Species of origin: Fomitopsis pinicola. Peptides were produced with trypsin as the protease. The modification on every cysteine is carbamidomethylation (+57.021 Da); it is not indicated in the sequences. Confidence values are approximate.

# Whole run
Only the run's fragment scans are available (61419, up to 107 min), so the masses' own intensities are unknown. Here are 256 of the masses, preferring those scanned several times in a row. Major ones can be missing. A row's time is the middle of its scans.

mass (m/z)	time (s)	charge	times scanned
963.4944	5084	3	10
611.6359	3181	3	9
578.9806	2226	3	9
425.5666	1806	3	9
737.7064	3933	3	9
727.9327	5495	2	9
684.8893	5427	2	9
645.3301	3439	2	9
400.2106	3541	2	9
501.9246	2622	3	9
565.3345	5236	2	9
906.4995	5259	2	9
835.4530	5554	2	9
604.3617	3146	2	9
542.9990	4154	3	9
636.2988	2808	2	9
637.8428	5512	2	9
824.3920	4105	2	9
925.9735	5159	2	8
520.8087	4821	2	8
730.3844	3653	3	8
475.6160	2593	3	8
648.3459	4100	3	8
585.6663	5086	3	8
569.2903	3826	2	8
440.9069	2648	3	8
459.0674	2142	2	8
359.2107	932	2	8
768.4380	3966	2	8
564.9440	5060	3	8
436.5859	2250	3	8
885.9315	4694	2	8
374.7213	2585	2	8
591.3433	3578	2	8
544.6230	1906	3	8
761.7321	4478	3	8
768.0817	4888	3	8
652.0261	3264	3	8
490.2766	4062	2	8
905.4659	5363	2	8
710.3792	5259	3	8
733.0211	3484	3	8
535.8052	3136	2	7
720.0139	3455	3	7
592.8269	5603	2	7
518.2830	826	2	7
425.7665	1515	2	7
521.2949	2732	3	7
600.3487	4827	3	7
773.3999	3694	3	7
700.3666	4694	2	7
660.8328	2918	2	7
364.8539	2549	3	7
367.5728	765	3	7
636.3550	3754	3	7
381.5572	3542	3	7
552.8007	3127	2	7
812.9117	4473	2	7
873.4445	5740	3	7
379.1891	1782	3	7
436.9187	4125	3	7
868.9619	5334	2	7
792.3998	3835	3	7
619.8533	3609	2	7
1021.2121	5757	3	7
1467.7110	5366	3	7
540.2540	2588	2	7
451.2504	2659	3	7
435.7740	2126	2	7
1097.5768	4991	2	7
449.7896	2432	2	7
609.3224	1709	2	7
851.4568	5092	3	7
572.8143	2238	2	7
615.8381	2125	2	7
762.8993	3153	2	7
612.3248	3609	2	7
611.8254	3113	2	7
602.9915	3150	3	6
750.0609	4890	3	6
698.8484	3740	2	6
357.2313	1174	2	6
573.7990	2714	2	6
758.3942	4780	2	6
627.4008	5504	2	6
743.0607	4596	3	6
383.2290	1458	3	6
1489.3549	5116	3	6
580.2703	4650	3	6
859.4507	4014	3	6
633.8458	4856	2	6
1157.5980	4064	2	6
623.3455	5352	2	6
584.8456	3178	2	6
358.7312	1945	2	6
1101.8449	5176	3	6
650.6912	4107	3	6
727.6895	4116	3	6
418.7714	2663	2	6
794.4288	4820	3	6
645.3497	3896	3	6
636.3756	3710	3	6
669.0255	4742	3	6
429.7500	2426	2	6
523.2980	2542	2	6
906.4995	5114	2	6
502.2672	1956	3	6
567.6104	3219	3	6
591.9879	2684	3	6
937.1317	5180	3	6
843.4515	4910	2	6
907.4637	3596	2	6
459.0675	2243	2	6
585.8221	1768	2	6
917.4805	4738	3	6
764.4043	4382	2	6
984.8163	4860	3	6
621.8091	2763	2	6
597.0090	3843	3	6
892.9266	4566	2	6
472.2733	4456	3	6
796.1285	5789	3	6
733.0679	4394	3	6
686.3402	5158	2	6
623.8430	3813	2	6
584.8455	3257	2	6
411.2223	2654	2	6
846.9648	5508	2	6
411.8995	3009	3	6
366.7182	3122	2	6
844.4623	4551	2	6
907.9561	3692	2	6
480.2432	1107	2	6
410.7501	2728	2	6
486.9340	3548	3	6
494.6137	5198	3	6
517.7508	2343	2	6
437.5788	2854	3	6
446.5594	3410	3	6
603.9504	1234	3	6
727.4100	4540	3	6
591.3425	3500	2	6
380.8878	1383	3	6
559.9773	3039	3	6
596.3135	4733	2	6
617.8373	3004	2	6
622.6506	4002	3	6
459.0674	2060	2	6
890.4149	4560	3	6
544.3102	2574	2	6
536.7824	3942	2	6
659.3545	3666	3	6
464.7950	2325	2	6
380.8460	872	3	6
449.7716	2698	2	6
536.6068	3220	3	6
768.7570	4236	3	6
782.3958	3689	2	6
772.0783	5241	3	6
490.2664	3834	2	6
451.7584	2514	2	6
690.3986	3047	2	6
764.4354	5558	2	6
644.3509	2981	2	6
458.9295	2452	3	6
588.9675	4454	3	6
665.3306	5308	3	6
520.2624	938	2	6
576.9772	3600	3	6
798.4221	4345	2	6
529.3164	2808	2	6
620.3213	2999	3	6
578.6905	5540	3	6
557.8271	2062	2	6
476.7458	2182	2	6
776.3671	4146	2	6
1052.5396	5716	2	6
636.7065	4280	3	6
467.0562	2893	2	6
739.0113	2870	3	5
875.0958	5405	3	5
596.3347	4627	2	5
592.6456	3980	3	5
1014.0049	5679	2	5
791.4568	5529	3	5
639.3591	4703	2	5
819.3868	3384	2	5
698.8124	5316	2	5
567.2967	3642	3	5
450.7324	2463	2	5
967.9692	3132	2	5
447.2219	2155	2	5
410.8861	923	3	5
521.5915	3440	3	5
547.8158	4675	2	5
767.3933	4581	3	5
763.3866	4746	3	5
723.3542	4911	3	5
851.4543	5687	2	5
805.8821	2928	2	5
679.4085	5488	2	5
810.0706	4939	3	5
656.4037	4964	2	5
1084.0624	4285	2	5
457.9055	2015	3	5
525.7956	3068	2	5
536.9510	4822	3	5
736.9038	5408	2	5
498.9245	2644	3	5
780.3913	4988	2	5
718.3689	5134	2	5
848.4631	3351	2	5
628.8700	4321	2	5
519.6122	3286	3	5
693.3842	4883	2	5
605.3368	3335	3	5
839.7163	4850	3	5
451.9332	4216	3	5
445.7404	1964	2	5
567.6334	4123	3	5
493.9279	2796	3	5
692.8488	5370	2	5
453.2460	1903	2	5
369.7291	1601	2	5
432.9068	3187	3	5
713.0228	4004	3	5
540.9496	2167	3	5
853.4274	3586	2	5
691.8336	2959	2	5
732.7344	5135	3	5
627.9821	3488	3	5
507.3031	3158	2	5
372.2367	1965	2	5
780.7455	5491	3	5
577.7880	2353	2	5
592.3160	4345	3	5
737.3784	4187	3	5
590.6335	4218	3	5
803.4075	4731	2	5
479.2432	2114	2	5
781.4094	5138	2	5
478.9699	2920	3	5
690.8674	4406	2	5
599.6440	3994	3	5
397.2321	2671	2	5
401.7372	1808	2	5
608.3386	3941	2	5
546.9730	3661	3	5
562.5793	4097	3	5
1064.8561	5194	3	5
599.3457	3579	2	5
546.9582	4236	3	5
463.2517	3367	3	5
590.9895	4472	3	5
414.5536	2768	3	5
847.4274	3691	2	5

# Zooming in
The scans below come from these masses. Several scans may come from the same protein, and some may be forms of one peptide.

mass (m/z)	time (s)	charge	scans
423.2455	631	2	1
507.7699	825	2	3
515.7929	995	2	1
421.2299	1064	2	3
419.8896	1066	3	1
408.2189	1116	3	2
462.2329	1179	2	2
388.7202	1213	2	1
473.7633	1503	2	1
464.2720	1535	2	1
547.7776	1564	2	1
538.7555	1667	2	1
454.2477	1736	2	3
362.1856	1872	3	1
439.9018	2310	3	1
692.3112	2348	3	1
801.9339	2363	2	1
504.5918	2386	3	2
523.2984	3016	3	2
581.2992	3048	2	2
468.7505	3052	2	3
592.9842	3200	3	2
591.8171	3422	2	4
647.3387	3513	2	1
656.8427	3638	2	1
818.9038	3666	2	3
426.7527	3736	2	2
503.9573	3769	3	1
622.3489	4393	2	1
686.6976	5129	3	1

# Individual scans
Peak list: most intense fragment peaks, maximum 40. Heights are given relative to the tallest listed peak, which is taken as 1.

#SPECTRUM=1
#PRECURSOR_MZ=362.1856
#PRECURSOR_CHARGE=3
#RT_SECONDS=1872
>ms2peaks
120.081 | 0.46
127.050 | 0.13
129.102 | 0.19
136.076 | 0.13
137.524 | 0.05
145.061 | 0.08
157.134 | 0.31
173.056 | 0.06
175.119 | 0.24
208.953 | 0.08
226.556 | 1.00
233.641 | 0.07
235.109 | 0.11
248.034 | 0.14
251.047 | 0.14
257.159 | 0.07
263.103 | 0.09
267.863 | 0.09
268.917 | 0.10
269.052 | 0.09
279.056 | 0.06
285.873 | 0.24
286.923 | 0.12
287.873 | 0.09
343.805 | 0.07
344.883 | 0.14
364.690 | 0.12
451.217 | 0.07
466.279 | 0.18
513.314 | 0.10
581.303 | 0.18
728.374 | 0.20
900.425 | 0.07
Interpreted peaks: 175.119 y1 +R, 466.279 y3 +YK, 233.641 y3²⁺, 581.303 y4 +D, 728.374 y5 +F, 364.690 y5²⁺, 900.425 y7 +GD, 157.134 a2, 120.081 imm. F, 136.076 imm. Y
Peptide call: ALGDFDYKR (firm, 99%)
From: protein-serine/threonine phosphatase (FOMPIDRAFT_1021536, S8FVX8, Fomitopsis schrenkii)

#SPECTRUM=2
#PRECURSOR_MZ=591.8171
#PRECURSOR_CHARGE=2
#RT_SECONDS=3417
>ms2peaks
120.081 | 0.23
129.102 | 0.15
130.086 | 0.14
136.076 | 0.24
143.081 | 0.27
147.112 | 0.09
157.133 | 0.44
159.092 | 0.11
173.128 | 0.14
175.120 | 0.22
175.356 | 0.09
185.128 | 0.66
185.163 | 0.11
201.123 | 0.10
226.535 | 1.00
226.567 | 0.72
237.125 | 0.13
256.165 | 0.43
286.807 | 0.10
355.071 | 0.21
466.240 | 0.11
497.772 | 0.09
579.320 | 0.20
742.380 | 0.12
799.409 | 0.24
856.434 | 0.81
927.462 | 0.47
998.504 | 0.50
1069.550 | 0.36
Interpreted peaks: 175.120 y1 +R, 466.240 y4 +SFG, 579.320 y5 +I, 742.380 y6 +Y, 799.409 y7 +G, 856.434 y8 +G, 927.462 y9 +A, 998.504 y10 +A, 1069.550 y11 +A, 185.128 b2 +IA, 256.165 b3 +A, 157.133 a2, 143.081 internal AA, 173.128 internal IS-CO, 201.123 internal IS, 120.081 imm. F, 136.076 imm. Y
Peptide call: IAAAGGYISFGR (firm, 99%)
From: protein-serine/threonine phosphatase (FOMPIDRAFT_1021536, S8FVX8, Fomitopsis schrenkii)

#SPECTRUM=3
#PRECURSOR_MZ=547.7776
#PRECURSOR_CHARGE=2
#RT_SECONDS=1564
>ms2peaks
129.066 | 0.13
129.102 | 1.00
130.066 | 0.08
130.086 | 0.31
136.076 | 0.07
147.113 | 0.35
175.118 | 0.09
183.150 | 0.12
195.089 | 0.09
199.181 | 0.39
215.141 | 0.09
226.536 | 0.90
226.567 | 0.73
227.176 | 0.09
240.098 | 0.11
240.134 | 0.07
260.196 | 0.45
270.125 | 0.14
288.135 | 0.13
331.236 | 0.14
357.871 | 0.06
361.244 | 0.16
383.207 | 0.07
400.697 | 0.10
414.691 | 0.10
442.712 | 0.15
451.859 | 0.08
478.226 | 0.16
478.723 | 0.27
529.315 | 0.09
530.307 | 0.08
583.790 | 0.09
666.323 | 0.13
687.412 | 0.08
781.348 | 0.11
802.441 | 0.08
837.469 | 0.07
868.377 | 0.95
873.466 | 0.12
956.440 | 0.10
Interpreted peaks: 175.118 y1 +R, 666.323 y5, 781.348 y6 +D, 868.377 y7 +S, 227.176 b2 +LI, 199.181 a2, 136.076 imm. Y
Peptide call: LISDEAYQR (good, 95%)
From: protein-serine/threonine phosphatase (FOMPIDRAFT_1021536, S8FVX8, Fomitopsis schrenkii)

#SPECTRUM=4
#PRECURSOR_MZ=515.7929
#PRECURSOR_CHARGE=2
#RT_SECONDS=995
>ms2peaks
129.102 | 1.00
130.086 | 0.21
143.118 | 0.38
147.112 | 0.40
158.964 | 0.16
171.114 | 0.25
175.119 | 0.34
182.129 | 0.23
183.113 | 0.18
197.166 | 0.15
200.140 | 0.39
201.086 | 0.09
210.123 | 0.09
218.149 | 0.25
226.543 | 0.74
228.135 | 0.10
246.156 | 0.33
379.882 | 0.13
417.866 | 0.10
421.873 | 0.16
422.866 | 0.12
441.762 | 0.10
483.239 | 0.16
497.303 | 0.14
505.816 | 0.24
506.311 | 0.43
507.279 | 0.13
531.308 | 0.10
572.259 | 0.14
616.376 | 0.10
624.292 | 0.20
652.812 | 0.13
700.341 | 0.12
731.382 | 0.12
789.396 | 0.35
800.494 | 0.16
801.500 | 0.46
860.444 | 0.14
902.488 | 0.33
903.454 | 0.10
Interpreted peaks: 147.112 y1 +K, 218.149 y2 +A, 531.308 y5 +AEI, 789.396 y7 +EE, 902.488 y8 +L, 700.341 b6, 129.102 y1-H2O, 130.086 y1-NH3, 200.140 y2-H2O, 483.239 b4-NH3, 507.279 precursor-NH3²⁺
Peptide call: KLEEAEIAK (firm, 99%)
From: Nonmuscle myosin heavy chain b (DAEQUDRAFT_732373, A0A165LNU6, Daedalea quercina)

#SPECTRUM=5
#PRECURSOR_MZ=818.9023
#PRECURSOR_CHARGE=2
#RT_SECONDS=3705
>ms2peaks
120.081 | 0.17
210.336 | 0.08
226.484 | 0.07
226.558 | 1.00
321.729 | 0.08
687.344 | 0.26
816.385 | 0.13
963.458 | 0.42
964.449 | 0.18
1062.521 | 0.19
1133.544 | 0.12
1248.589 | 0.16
Interpreted peaks: 687.344 y6, 816.385 y7 +E, 963.458 y8 +F, 1062.521 y9 +V, 1248.589 y11 +DA, 120.081 imm. F
Peptide call: FLQDAVFEPSQEAR (good, 90%)
From: CDC73-domain-containing protein (DAEQUDRAFT_661102, A0A165TX16, Daedalea quercina)

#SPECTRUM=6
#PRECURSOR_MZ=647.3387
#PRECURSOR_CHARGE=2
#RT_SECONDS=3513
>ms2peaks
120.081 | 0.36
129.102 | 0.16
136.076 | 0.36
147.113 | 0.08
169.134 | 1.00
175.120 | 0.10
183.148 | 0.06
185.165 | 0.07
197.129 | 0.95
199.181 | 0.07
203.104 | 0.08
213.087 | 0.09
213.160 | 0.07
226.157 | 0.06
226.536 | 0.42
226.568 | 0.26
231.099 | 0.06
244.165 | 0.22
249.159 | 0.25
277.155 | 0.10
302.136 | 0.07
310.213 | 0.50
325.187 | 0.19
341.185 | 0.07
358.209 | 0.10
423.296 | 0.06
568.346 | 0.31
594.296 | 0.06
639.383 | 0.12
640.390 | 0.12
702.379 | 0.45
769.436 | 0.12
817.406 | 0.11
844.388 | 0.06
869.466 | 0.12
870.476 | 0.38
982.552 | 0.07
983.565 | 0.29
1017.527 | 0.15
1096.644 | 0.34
Interpreted peaks: 175.120 y1 +R, 702.379 y6, 817.406 y7 +D, 1017.527 y9 +SI, 277.155 b2 +YL, 249.159 a2, 136.076 imm. Y
Peptide call: YLSIDPSITER (good, 90%)
From: Pre-mRNA-splicing factor SYF1 (FOMPIDRAFT_1154552, S8ELE8, Fomitopsis schrenkii)

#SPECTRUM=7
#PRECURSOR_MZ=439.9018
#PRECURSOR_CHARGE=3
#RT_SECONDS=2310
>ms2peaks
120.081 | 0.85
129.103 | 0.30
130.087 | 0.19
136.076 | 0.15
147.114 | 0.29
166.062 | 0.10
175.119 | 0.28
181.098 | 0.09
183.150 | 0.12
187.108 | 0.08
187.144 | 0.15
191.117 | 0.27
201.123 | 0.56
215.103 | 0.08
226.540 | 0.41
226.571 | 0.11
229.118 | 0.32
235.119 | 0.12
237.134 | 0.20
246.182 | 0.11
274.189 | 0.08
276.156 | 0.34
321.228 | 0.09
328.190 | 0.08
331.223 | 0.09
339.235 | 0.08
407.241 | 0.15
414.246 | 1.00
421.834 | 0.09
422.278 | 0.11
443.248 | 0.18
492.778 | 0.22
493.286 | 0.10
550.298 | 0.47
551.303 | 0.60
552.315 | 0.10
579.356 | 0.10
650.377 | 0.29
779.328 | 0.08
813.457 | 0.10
Interpreted peaks: 175.119 y1 +R, 331.223 y2 +R, 443.248 y7²⁺, 492.778 y8²⁺ +V, 550.298 y9²⁺ +D, 191.117 a2, 120.081 imm. F
Peptide call: AFDVLTNPERR (fair, 75%); alternatively none of these (speculative, 25%)
From: J domain-containing protein (FOMPIDRAFT_1033464, S8F5H5, Fomitopsis schrenkii), if the peptide is right

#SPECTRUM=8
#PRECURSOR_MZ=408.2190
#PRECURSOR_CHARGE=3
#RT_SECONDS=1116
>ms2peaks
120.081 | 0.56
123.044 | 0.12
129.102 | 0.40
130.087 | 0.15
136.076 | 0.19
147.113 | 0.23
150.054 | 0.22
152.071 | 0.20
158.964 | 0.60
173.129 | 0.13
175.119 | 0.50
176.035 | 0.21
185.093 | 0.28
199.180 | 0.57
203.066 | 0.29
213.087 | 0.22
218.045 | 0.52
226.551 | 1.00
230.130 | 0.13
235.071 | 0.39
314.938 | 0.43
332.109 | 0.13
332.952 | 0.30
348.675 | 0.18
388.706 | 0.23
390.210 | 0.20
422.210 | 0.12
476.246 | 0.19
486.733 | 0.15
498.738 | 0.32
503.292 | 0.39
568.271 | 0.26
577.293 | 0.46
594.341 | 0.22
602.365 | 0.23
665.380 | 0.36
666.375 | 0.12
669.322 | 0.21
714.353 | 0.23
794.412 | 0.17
Interpreted peaks: 147.113 y1 +K, 594.341 y4 +YQR, 665.380 y5 +A, 794.412 y6 +E, 498.738 y8²⁺ +SD, 129.102 y1-H2O, 130.087 y1-NH3, 388.706 y6-H2O²⁺, 199.180 a2, 332.109 internal SDE, 136.076 imm. Y
Peptide call: LISDEAYQRK (firm, 99%)
From: protein-serine/threonine phosphatase (FOMPIDRAFT_1021536, S8FVX8, Fomitopsis schrenkii)

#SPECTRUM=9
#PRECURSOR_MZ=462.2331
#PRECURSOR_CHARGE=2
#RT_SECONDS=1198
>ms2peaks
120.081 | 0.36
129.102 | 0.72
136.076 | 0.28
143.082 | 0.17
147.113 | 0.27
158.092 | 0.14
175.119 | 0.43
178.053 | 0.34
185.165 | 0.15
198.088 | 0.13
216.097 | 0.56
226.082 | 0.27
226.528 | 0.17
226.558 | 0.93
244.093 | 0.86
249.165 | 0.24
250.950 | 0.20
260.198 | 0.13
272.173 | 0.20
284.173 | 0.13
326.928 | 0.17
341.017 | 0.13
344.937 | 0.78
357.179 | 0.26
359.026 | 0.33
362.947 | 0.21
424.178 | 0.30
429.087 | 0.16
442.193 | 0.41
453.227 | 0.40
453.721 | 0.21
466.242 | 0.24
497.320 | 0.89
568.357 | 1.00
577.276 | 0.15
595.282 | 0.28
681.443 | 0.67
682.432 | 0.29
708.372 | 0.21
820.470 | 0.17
Interpreted peaks: 175.119 y1 +R, 466.242 y3 +QY, 595.282 y4 +E, 708.372 y5 +L, 216.097 b2 +QS, 158.092 y1-NH3, 577.276 y4-H2O, 198.088 b2-H2O, 453.227 precursor-H2O²⁺, 453.721 precursor-NH3²⁺, 136.076 imm. Y
Peptide call: QSLEQYR (good, 95%)
From: Nonmuscle myosin heavy chain b (DAEQUDRAFT_732373, A0A165LNU6, Daedalea quercina)

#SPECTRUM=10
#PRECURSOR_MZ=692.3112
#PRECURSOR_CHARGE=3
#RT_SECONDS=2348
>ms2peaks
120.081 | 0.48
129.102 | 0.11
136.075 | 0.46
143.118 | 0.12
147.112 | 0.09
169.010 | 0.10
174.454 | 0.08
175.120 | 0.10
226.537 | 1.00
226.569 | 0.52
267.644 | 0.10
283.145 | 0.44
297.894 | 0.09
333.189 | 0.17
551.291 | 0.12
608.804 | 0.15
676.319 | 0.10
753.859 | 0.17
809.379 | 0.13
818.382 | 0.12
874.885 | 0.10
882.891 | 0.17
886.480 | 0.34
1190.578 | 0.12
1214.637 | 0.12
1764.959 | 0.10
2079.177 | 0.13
Interpreted peaks: 175.120 y1 +R, 333.189 y3 +SA, 676.319 y6 +DLD, 1190.578 y11, 753.859 y15²⁺, 818.382 y16²⁺ +E, 882.891 y17²⁺ +E, 809.379 y16-H2O²⁺, 283.145 a2, 120.081 imm. F, 136.075 imm. Y
Peptide call: FYEEGGTTGEAEKDLDSAR (good, 90%)
From: Pre-mRNA-splicing factor SYF1 (FOMPIDRAFT_1154552, S8ELE8, Fomitopsis schrenkii)

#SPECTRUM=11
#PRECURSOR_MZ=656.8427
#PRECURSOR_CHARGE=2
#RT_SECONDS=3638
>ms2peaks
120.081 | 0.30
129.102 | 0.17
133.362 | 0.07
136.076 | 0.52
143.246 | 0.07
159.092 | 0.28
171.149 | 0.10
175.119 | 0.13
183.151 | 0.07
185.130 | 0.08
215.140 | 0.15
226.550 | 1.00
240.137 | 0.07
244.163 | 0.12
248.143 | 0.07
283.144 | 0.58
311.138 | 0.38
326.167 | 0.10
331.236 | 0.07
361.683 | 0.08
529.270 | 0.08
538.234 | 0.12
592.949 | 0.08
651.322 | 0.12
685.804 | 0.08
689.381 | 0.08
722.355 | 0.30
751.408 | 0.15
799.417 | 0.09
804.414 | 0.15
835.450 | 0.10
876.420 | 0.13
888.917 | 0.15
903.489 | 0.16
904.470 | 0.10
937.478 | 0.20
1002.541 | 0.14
Interpreted peaks: 331.236 y3 +LAK, 689.381 y7, 804.414 y8 +D, 903.489 y9 +V, 1002.541 y10 +V, 311.138 b2 +YF, 129.102 y1-H2O, 283.144 a2, 120.081 imm. F, 136.076 imm. Y
Peptide call: YFVVDGTEALAK (good, 90%)
From: CDC73-domain-containing protein (DAEQUDRAFT_661102, A0A165TX16, Daedalea quercina)
Probable co-eluting peptide: HSQNALALAQWLEQHPK, charge 3, m/z 657.68; its peaks: 244.163 y2, 538.234 b5, 651.322 b6, 722.355 b7, 751.408 y6

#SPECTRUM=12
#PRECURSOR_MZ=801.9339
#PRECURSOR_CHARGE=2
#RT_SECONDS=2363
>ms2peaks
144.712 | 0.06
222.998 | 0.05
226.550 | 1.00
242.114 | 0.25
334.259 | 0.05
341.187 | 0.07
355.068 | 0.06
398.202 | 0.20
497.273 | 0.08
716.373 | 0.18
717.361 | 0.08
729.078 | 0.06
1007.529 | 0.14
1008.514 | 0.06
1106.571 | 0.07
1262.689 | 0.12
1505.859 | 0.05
Interpreted peaks: 716.373 y6, 1007.529 y8 +YK, 1262.689 y11 +GVV, 242.114 b2 +[Acetyl]-AQ, 341.187 b3 +V, 398.202 b4 +G, 497.273 b5 +V
Peptide call: [Acetyl]-AQVGVVYKPQQTSR (good, 90%)
From: GS catalytic domain-containing protein (FOMPIDRAFT_99756, S8FKY6, Fomitopsis schrenkii)

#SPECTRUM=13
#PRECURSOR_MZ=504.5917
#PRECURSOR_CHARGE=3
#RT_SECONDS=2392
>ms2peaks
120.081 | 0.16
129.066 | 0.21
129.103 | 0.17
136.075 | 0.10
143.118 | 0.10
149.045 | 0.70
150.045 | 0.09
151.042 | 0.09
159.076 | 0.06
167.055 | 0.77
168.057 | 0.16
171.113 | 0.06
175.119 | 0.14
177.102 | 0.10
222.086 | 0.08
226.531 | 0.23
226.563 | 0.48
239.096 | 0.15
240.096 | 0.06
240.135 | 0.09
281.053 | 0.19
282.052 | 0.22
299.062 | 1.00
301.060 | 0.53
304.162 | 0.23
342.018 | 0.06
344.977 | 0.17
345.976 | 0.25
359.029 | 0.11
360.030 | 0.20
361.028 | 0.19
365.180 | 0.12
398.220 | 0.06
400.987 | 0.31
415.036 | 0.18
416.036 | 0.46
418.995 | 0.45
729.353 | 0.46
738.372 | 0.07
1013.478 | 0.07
Interpreted peaks: 175.119 y1 +R, 304.162 y2 +E, 729.353 y7, 365.180 y7²⁺, 1013.478 y9 +FH, 129.066 b2 +GA, 120.081 imm. F
Peptide call: GAGTVLFHPGVGDER (good, 90%)
From: K Homology domain-containing protein (FOMPIDRAFT_1022091, S8EKQ7, Fomitopsis schrenkii)

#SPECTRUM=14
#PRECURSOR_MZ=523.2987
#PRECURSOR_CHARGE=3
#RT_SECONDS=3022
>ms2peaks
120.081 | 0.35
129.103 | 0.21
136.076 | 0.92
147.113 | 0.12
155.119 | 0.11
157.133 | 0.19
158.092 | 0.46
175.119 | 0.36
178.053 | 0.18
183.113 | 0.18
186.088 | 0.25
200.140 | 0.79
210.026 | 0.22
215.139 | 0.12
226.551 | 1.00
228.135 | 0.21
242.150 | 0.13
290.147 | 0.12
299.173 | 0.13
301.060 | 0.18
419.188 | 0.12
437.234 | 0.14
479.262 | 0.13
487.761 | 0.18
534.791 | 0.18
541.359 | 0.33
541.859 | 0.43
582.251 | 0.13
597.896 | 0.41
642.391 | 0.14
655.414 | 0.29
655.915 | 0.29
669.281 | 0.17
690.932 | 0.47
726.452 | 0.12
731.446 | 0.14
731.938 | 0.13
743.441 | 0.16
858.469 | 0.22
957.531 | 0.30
Interpreted peaks: 175.119 y1 +R, 642.391 y5, 743.441 y6 +T, 858.469 y7 +D, 957.531 y8 +V, 228.135 b2 +NL, 299.173 b3 +A, 158.092 y1-NH3, 534.791 y9-NH3²⁺, 200.140 a2
Peptide call: NLAALQVDTPKIER (firm, 99%)
From: Metallo-beta-lactamase protein (FOMPIDRAFT_153147, S8EJP6, Fomitopsis schrenkii)

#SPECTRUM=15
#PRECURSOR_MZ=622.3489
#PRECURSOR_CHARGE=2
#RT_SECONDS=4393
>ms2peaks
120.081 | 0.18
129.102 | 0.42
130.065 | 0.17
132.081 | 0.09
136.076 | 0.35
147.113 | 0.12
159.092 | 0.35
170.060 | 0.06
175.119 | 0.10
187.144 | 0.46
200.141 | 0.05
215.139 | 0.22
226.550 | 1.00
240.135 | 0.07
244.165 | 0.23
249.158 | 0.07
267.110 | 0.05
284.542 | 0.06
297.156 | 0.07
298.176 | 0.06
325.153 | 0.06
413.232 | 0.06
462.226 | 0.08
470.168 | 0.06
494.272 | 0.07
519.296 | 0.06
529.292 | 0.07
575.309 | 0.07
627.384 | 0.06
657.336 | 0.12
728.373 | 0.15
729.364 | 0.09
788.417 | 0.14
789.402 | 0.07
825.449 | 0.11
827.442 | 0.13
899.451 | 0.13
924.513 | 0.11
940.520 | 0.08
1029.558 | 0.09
Interpreted peaks: 147.113 y1 +K, 462.226 y4 +DEA, 575.309 y5 +L, 788.417 y7 +NV, 1029.558 y9 +LQ, 215.139 b2 +TL, 129.102 y1-H2O, 200.141 y2-H2O, 899.451 y8-NH3, 187.144 a2
Peptide call: TLLQNVLDEAK (firm, 99%)
From: GS catalytic domain-containing protein (FOMPIDRAFT_99756, S8FKY6, Fomitopsis schrenkii)
Probable co-eluting peptide: KLDATPAQVLVAYGVYR, charge 3, m/z 622.02; its peaks: 175.119 y1, 494.272 y4, 657.336 y5, 728.373 y6, 825.449 b8, 827.442 y7, 924.513 b9

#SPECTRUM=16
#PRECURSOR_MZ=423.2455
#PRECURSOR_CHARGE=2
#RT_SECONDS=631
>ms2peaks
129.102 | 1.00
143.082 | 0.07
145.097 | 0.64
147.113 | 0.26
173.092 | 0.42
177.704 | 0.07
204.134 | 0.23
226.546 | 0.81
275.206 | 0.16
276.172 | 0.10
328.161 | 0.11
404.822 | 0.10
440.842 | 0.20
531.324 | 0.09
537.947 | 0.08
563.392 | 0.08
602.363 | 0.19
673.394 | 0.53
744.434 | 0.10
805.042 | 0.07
Interpreted peaks: 147.113 y1 +K, 275.206 y2 +K, 531.324 y5 +NAA, 602.363 y6 +A, 673.394 y7 +A, 744.434 y8 +A, 173.092 b2 +TA, 129.102 y1-H2O, 145.097 a2, 143.082 internal AA, 328.161 internal AAAN
Peptide call: TAAANAAKK (firm, 99%)
From: J domain-containing protein (FOMPIDRAFT_1033464, S8F5H5, Fomitopsis schrenkii)

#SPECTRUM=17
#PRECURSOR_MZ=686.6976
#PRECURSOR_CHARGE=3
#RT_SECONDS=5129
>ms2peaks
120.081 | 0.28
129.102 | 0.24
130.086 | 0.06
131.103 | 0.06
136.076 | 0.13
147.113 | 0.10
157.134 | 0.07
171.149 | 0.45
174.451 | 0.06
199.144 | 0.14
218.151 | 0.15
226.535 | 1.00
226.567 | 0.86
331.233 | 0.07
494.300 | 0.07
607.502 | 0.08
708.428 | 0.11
Interpreted peaks: 147.113 y1 +K, 218.151 y2 +A, 331.233 y3 +I, 494.300 y4 +Y, 708.428 y6 +TI, 199.144 b2 +VV, 129.102 y1-H2O, 130.086 y1-NH3, 171.149 a2, 120.081 imm. F, 136.076 imm. Y
Peptide call: VVQDEDKFELFTIYIAK (good, 90%)
From: Pre-mRNA-splicing factor SYF1 (FOMPIDRAFT_1154552, S8ELE8, Fomitopsis schrenkii)

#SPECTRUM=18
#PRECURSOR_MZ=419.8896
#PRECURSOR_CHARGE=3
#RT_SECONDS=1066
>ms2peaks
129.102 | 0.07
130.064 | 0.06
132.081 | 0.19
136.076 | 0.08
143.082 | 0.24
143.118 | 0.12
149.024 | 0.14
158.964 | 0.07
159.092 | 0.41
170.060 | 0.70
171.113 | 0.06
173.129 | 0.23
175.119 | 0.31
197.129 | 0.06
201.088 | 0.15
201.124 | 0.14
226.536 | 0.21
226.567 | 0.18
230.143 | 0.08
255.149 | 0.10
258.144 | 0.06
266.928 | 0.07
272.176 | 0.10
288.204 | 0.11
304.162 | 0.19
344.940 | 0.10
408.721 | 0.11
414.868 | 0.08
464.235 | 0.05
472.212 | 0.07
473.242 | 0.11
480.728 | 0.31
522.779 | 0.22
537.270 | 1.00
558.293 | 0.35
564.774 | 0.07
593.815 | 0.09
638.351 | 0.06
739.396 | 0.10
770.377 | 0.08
Interpreted peaks: 175.119 y1 +R, 230.143 y3²⁺ +QR, 408.721 y6²⁺ +LED, 473.242 y7²⁺ +E, 522.779 y8²⁺ +V, 558.293 y9²⁺ +A, 593.815 y10²⁺ +A, 143.082 b2 +AA, 464.235 y7-H2O²⁺
Peptide call: AAAVELEDQRR (firm, 99%)
From: Nonmuscle myosin heavy chain b (DAEQUDRAFT_732373, A0A165LNU6, Daedalea quercina)

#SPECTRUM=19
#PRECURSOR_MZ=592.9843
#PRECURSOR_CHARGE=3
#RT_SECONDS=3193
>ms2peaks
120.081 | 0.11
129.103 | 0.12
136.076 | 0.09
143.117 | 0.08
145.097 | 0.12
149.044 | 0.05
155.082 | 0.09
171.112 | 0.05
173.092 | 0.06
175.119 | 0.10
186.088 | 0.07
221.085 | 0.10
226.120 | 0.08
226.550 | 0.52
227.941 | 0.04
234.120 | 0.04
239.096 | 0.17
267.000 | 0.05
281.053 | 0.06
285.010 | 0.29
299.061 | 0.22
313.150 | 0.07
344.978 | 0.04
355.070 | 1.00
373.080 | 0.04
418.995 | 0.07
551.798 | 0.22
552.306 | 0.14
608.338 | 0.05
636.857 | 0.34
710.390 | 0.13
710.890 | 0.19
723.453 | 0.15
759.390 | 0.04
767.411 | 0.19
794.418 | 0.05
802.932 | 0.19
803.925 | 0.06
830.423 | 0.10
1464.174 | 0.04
Interpreted peaks: 175.119 y1 +R, 234.120 y3²⁺ +YE, 551.798 y9²⁺, 608.338 y10²⁺ +L, 636.857 y11²⁺ +G, 710.390 y12²⁺ +F, 767.411 y13²⁺ +N, 802.932 y14²⁺ +A, 173.092 b2 +AT, 794.418 y14-NH3²⁺, 155.082 b2-H2O, 226.120 b3-H2O, 145.097 a2, 120.081 imm. F, 136.076 imm. Y, 710.890 y12²⁺ M+1
Peptide call: ATANFGLPATRPIYER (firm, 99%)
From: Pre-mRNA-splicing factor SYF1 (FOMPIDRAFT_1154552, S8ELE8, Fomitopsis schrenkii)

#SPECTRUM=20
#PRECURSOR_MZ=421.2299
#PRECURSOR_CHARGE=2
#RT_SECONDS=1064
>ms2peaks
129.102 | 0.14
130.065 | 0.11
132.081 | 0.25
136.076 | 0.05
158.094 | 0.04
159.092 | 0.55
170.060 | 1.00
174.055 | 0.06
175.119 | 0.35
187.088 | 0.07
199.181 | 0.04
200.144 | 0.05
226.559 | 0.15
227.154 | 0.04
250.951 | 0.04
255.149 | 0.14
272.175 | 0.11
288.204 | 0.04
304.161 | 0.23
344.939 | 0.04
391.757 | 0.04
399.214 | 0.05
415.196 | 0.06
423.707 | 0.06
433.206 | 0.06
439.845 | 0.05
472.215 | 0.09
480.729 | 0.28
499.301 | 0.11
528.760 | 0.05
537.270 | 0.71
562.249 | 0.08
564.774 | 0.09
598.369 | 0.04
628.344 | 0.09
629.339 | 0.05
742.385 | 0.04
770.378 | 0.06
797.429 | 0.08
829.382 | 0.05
Interpreted peaks: 175.119 y1 +R, 272.175 y2 +P, 499.301 y5 +GVA, 628.344 y6 +E, 158.094 y1-NH3, 255.149 y2-NH3
Peptide call: GGVEGVAPR (good, 90%)
From: Derlin (FOMPIDRAFT_1129502, S8E0G9, Fomitopsis schrenkii)

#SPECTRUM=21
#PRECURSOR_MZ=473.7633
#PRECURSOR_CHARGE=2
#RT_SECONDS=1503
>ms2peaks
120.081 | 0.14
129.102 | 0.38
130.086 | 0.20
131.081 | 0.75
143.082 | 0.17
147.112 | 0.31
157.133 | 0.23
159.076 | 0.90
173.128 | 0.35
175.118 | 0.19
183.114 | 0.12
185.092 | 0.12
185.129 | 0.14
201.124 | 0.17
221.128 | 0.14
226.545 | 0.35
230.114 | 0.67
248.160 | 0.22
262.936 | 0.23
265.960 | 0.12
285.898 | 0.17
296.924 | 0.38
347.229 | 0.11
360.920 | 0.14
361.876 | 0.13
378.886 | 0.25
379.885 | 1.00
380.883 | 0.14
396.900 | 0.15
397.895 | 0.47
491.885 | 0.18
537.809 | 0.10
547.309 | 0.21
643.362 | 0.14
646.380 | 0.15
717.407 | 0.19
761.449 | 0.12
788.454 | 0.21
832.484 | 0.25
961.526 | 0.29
Interpreted peaks: nothing assigned
Peptide call: unidentified

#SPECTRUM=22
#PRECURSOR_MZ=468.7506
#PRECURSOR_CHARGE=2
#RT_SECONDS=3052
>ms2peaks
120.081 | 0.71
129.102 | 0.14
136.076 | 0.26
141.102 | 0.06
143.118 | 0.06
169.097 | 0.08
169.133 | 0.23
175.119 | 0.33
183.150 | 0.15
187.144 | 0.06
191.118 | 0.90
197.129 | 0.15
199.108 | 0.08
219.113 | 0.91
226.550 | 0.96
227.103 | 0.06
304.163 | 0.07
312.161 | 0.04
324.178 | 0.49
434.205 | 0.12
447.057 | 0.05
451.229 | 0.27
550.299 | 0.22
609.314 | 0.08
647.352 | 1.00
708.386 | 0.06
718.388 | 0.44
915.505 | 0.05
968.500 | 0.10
Interpreted peaks: 175.119 y1 +R, 304.163 y2 +E, 451.229 y3 +F, 550.299 y4 +V, 647.352 y5 +P, 324.178 y5²⁺, 718.388 y6 +A, 219.113 b2 +AF, 434.205 y3-NH3, 191.118 a2, 141.102 internal AP-CO, 169.097 internal AP, 169.133 internal PV-CO, 197.129 internal PV, 120.081 imm. F
Peptide call: AFAPVFER (firm, 99%)
From: J domain-containing protein (FOMPIDRAFT_1033464, S8F5H5, Fomitopsis schrenkii)

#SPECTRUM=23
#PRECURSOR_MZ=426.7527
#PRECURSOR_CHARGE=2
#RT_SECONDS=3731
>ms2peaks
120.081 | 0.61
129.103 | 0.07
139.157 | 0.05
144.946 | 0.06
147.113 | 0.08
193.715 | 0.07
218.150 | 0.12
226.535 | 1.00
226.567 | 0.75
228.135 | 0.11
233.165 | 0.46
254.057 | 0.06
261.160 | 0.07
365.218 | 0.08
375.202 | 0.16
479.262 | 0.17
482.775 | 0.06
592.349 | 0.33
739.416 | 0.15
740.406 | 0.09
Interpreted peaks: 147.113 y1 +K, 218.150 y2 +A, 365.218 y3 +F, 479.262 y4 +N, 592.349 y5 +I, 739.416 y6 +F, 261.160 b2 +LF, 129.103 y1-H2O, 233.165 a2, 228.135 internal IN, 375.202 internal FIN, 120.081 imm. F
Peptide call: LFINFAK (firm, 99%)
From: Pre-mRNA-splicing factor SYF1 (FOMPIDRAFT_1154552, S8ELE8, Fomitopsis schrenkii)

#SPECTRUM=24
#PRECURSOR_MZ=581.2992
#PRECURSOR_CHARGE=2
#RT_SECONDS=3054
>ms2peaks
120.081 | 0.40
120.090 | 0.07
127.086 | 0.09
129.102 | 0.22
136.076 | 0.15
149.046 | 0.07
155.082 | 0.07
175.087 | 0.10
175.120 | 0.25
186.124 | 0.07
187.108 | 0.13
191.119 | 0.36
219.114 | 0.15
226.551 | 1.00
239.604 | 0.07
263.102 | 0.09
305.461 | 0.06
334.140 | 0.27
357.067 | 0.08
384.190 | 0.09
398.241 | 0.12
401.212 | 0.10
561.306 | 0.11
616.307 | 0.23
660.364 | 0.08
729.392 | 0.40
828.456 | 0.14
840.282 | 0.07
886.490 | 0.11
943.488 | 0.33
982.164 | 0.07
Interpreted peaks: 175.120 y1 +R, 401.212 y3 +PE, 616.307 y5 +TN, 729.392 y6 +L, 828.456 y7 +V, 943.488 y8 +D, 219.114 b2 +AF, 334.140 b3 +D, 384.190 y3-NH3, 191.119 a2, 263.102 internal FD, 120.081 imm. F
Peptide call: AFDVLTNPER (firm, 99%)
From: J domain-containing protein (FOMPIDRAFT_1033464, S8F5H5, Fomitopsis schrenkii)

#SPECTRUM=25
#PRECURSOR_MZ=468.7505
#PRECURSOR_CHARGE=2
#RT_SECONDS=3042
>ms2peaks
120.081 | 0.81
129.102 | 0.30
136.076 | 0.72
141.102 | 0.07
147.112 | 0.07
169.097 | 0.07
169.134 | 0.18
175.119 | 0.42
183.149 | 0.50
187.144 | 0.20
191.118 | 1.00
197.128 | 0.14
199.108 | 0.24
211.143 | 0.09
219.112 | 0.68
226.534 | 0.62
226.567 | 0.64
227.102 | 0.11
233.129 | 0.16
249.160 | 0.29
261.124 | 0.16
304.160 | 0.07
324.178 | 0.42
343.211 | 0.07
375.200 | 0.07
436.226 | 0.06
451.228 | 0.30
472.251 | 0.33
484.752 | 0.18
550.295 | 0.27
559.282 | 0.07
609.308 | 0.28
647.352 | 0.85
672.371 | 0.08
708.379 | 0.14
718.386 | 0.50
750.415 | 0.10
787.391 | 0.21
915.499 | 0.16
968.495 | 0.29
Same precursor as scan 22 and at about the same time. Shared peaks include scan 22's b2, y1, y2, y3, y4, y5, y5²⁺ and y6.
Interpreted peaks: 175.119 y1 +R, 304.160 y2 +E, 451.228 y3 +F, 550.295 y4 +V, 647.352 y5 +P, 324.178 y5²⁺, 718.386 y6 +A, 219.112 b2 +AF, 191.118 a2, 141.102 internal AP-CO, 169.097 internal AP, 169.134 internal PV-CO, 197.128 internal PV, 120.081 imm. F
Peptide call: AFAPVFER (firm, 99%)
From: J domain-containing protein (FOMPIDRAFT_1033464, S8F5H5, Fomitopsis schrenkii)
Probable co-eluting peptide: YLTIKDLSPAER, charge 3, m/z 469.26; its peaks: 375.200 y3, 472.251 y4, 559.282 y5, 787.391 y7

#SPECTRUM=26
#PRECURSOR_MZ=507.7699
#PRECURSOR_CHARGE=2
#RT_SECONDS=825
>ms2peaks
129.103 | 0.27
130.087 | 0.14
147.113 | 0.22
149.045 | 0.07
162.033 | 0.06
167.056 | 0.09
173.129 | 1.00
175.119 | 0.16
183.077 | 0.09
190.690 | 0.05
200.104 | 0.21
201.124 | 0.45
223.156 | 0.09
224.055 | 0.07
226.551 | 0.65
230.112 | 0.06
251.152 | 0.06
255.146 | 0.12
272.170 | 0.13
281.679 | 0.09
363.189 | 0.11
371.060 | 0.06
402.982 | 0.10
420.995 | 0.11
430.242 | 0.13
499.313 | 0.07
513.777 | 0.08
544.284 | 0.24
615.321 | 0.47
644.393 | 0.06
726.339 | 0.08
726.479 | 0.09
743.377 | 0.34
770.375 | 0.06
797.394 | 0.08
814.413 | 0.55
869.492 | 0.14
Interpreted peaks: 175.119 y1 +R, 272.170 y2 +P, 430.242 y4 +GT, 544.284 y5 +N, 615.321 y6 +A, 814.413 y8 +AQ, 201.124 b2 +SL, 743.377 b8, 255.146 y2-NH3, 363.189 y7-H2O²⁺, 797.394 y8-NH3, 726.339 b8-NH3, 173.129 a2, 200.104 internal AQ
Peptide call: SLAQANGTPR (firm, 99%)
From: Nonmuscle myosin heavy chain b (DAEQUDRAFT_732373, A0A165LNU6, Daedalea quercina)

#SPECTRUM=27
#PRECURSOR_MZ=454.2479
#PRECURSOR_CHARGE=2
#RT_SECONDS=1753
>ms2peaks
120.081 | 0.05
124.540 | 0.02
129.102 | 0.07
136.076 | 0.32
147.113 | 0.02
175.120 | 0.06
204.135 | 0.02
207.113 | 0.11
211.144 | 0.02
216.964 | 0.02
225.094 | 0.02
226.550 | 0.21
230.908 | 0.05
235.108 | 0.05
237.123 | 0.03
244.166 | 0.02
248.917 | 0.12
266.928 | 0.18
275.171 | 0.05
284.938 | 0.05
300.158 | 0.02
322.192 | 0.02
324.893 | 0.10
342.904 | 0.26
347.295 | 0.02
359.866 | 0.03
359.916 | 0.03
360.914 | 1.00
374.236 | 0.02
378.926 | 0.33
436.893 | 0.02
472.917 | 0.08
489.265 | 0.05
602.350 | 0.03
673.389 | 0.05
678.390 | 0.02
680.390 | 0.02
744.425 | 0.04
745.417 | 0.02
Interpreted peaks: 147.113 y1 +K, 204.135 y2 +G, 275.171 y3 +A, 374.236 y4 +V, 489.265 y5 +D, 602.350 y6 +I, 673.389 y7 +A, 744.425 y8 +A, 235.108 b2 +YA, 129.102 y1-H2O, 207.113 a2, 300.158 internal AID, 136.076 imm. Y
Peptide call: YAAIDVAGK (firm, 99%)
From: Metallo-beta-lactamase protein (FOMPIDRAFT_153147, S8EJP6, Fomitopsis schrenkii)

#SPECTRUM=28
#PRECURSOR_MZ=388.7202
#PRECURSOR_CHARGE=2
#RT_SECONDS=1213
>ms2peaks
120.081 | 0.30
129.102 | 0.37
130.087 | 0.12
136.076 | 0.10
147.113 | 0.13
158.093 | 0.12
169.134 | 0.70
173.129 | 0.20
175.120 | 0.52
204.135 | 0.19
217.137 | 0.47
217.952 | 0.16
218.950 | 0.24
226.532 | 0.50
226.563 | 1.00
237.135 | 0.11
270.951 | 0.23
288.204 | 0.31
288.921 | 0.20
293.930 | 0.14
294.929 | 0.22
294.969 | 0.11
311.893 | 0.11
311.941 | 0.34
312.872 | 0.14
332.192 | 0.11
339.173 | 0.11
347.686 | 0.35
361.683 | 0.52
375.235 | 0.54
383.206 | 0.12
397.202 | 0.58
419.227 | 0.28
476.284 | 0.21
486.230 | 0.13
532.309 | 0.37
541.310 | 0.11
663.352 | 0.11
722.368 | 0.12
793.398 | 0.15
Interpreted peaks: 147.113 y1 +K, 204.135 y2 +G, 332.192 y3 +Q, 419.227 y4 +S, 532.309 y5 +I, 663.352 y6 +M, 129.102 y1-H2O, 130.087 y1-NH3, 217.137 a2
Peptide call: LMISQGK (firm, 99%)
From: protein-serine/threonine phosphatase (FOMPIDRAFT_1021536, S8FVX8, Fomitopsis schrenkii)

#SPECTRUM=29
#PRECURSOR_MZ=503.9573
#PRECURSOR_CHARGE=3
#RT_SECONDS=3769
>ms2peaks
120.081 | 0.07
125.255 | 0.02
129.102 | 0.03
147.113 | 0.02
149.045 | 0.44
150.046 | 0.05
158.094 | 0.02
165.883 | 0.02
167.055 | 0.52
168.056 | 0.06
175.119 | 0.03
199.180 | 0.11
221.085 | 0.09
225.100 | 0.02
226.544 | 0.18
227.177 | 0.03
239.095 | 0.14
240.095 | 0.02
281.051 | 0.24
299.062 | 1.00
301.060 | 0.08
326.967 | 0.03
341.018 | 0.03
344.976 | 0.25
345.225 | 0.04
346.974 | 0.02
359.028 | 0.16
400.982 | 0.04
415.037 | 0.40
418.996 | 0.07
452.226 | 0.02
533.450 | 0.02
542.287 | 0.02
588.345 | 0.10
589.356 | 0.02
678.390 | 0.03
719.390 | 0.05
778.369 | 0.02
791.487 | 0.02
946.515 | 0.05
Interpreted peaks: 175.119 y1 +R, 345.225 y3 +IG, 588.345 y6 +GSV, 719.390 y7 +M, 946.515 y9 +NL, 542.287 y10²⁺ +H, 227.177 b2 +LL, 678.390 b6, 791.487 b7 +L, 158.094 y1-NH3, 199.180 a2
Peptide call: LLISHNLMGSVIGR (good, 90%)
From: K Homology domain-containing protein (FOMPIDRAFT_1022091, S8EKQ7, Fomitopsis schrenkii)

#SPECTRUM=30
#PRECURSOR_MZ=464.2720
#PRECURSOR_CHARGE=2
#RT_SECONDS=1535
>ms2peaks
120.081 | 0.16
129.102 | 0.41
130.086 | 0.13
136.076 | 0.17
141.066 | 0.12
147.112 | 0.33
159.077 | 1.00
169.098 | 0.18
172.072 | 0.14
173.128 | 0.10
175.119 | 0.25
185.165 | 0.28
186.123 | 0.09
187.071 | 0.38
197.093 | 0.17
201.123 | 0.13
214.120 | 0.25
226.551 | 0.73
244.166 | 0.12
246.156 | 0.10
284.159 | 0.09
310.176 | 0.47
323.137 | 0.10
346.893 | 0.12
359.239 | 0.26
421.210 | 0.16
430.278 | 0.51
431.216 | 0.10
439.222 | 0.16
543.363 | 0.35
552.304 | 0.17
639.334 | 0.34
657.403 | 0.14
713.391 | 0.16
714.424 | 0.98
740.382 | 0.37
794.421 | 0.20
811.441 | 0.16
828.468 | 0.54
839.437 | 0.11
Interpreted peaks: 175.119 y1 +R, 246.156 y2 +A, 359.239 y3 +L, 430.278 y4 +A, 543.363 y5 +L, 657.403 y6 +N, 714.424 y7 +G, 828.468 y8 +N, 214.120 b2 +VN, 811.441 y8-NH3, 197.093 b2-NH3, 186.123 a2
Peptide call: VNGNLALAR (firm, 99%)
From: protein-serine/threonine phosphatase (FOMPIDRAFT_1021536, S8FVX8, Fomitopsis schrenkii)

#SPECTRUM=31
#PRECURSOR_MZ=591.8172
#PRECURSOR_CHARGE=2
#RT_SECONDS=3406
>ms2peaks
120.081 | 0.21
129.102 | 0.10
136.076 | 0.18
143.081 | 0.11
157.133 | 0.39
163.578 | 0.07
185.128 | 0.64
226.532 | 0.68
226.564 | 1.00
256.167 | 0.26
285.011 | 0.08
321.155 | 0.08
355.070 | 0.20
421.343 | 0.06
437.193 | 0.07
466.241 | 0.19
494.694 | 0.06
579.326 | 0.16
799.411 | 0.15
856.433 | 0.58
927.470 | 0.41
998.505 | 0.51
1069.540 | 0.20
Same precursor as scan 2 and at about the same time. Shared peaks include scan 2's b3, y4, y5, y7, y8, y9, y10 and y11.
Interpreted peaks: 466.241 y4, 579.326 y5 +I, 799.411 y7 +GY, 856.433 y8 +G, 927.470 y9 +A, 998.505 y10 +A, 1069.540 y11 +A, 185.128 b2 +IA, 256.167 b3 +A, 157.133 a2, 143.081 internal AA, 120.081 imm. F, 136.076 imm. Y
Peptide call: IAAAGGYISFGR (firm, 99%)
From: protein-serine/threonine phosphatase (FOMPIDRAFT_1021536, S8FVX8, Fomitopsis schrenkii)

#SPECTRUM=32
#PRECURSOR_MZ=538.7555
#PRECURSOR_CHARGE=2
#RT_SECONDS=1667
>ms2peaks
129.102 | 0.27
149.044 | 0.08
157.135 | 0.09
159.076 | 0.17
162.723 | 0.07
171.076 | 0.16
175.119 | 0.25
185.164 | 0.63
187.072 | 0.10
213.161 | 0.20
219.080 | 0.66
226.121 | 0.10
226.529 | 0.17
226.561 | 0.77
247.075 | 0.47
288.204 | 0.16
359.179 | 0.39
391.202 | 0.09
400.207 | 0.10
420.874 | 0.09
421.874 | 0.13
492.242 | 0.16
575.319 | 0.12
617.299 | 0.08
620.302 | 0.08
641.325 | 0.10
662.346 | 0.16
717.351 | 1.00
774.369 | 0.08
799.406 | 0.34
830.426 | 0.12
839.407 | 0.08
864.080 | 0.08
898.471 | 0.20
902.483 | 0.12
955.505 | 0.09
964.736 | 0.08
Interpreted peaks: 175.119 y1 +R, 492.242 y4 +STE, 620.302 y5 +Q, 717.351 y6 +P, 359.179 y6²⁺, 830.426 y7 +L, 247.075 b2 +DM, 219.080 a2
Peptide call: DMLPQSTER (firm, 99%)
From: K Homology domain-containing protein (FOMPIDRAFT_1022091, S8EKQ7, Fomitopsis schrenkii)

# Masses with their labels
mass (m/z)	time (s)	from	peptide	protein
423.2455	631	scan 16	TAAANAAKK	J domain-containing protein (S8F5H5)
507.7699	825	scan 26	SLAQANGTPR	Nonmuscle myosin heavy chain b (A0A165LNU6)
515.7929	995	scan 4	KLEEAEIAK	Nonmuscle myosin heavy chain b (A0A165LNU6)
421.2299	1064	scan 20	GGVEGVAPR	Derlin (S8E0G9)
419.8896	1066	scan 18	AAAVELEDQRR	Nonmuscle myosin heavy chain b (A0A165LNU6)
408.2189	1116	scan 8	LISDEAYQRK	protein-serine/threonine phosphatase (S8FVX8)
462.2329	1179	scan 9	QSLEQYR	Nonmuscle myosin heavy chain b (A0A165LNU6)
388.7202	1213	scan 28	LMISQGK	protein-serine/threonine phosphatase (S8FVX8)
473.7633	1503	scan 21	unassigned	-
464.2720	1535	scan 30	VNGNLALAR	protein-serine/threonine phosphatase (S8FVX8)
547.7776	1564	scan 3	LISDEAYQR	protein-serine/threonine phosphatase (S8FVX8)
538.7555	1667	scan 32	DMLPQSTER	K Homology domain-containing protein (S8EKQ7)
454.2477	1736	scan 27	YAAIDVAGK	Metallo-beta-lactamase protein (S8EJP6)
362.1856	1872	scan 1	ALGDFDYKR	protein-serine/threonine phosphatase (S8FVX8)
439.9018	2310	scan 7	AFDVLTNPERR (uncertain)	J domain-containing protein (S8F5H5), if the peptide is right
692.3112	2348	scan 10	FYEEGGTTGEAEKDLDSAR	Pre-mRNA-splicing factor SYF1 (S8ELE8)
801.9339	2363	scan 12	[Acetyl]-AQVGVVYKPQQTSR	GS catalytic domain-containing protein (S8FKY6)
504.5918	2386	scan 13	GAGTVLFHPGVGDER	K Homology domain-containing protein (S8EKQ7)
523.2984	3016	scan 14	NLAALQVDTPKIER	Metallo-beta-lactamase protein (S8EJP6)
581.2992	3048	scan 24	AFDVLTNPER	J domain-containing protein (S8F5H5)
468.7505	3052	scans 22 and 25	AFAPVFER	J domain-containing protein (S8F5H5)
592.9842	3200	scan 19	ATANFGLPATRPIYER	Pre-mRNA-splicing factor SYF1 (S8ELE8)
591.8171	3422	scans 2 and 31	IAAAGGYISFGR	protein-serine/threonine phosphatase (S8FVX8)
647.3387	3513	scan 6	YLSIDPSITER	Pre-mRNA-splicing factor SYF1 (S8ELE8)
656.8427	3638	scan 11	YFVVDGTEALAK	CDC73-domain-containing protein (A0A165TX16)
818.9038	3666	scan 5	FLQDAVFEPSQEAR	CDC73-domain-containing protein (A0A165TX16)
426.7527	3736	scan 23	LFINFAK	Pre-mRNA-splicing factor SYF1 (S8ELE8)
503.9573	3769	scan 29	LLISHNLMGSVIGR	K Homology domain-containing protein (S8EKQ7)
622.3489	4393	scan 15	TLLQNVLDEAK	GS catalytic domain-containing protein (S8FKY6)
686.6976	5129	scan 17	VVQDEDKFELFTIYIAK	Pre-mRNA-splicing factor SYF1 (S8ELE8)

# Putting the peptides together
- Scans 1, 2, 3, 8, 28, 30 and 31: 6 peptides of protein-serine/threonine phosphatase (FOMPIDRAFT_1021536, S8FVX8, Fomitopsis schrenkii). These scans cover residues 80-89, 168-197 and 248-254 of its 525 residues.
- Scans 4, 9, 18 and 26: 4 peptides of Nonmuscle myosin heavy chain b (DAEQUDRAFT_732373, A0A165LNU6, Daedalea quercina). These scans cover residues 1655-1664, 1727-1733, 1799-1809 and 1887-1895 of its 2340 residues.
- Scans 5 and 11: 2 peptides of CDC73-domain-containing protein (DAEQUDRAFT_661102, A0A165TX16, Daedalea quercina). These scans cover residues 273-286 and 323-334 of its 429 residues.
- Scans 6, 10, 17, 19 and 23: 5 peptides of Pre-mRNA-splicing factor SYF1 (FOMPIDRAFT_1154552, S8ELE8, Fomitopsis schrenkii). These scans cover residues 262-272, 568-593 and 801-833 of its 989 residues.
- Scans 12 and 15: 2 peptides of GS catalytic domain-containing protein (FOMPIDRAFT_99756, S8FKY6, Fomitopsis schrenkii). These scans cover residues 2-15 and 134-144 of its 472 residues.
- Scans 13, 29 and 32: 3 peptides of K Homology domain-containing protein (FOMPIDRAFT_1022091, S8EKQ7, Fomitopsis schrenkii). These scans cover residues 115-128, 149-157 and 186-200 of its 325 residues.
- Scans 14 and 27: 2 peptides of Metallo-beta-lactamase protein (FOMPIDRAFT_153147, S8EJP6, Fomitopsis schrenkii). These scans cover residues 99-112 and 240-248 of its 361 residues.
- Scans 16, 22, 24 and 25: 3 peptides of J domain-containing protein (FOMPIDRAFT_1033464, S8F5H5, Fomitopsis schrenkii). These scans cover residues 161-170, 207-214 and 367-375 of its 390 residues. Scan 7 may belong here too.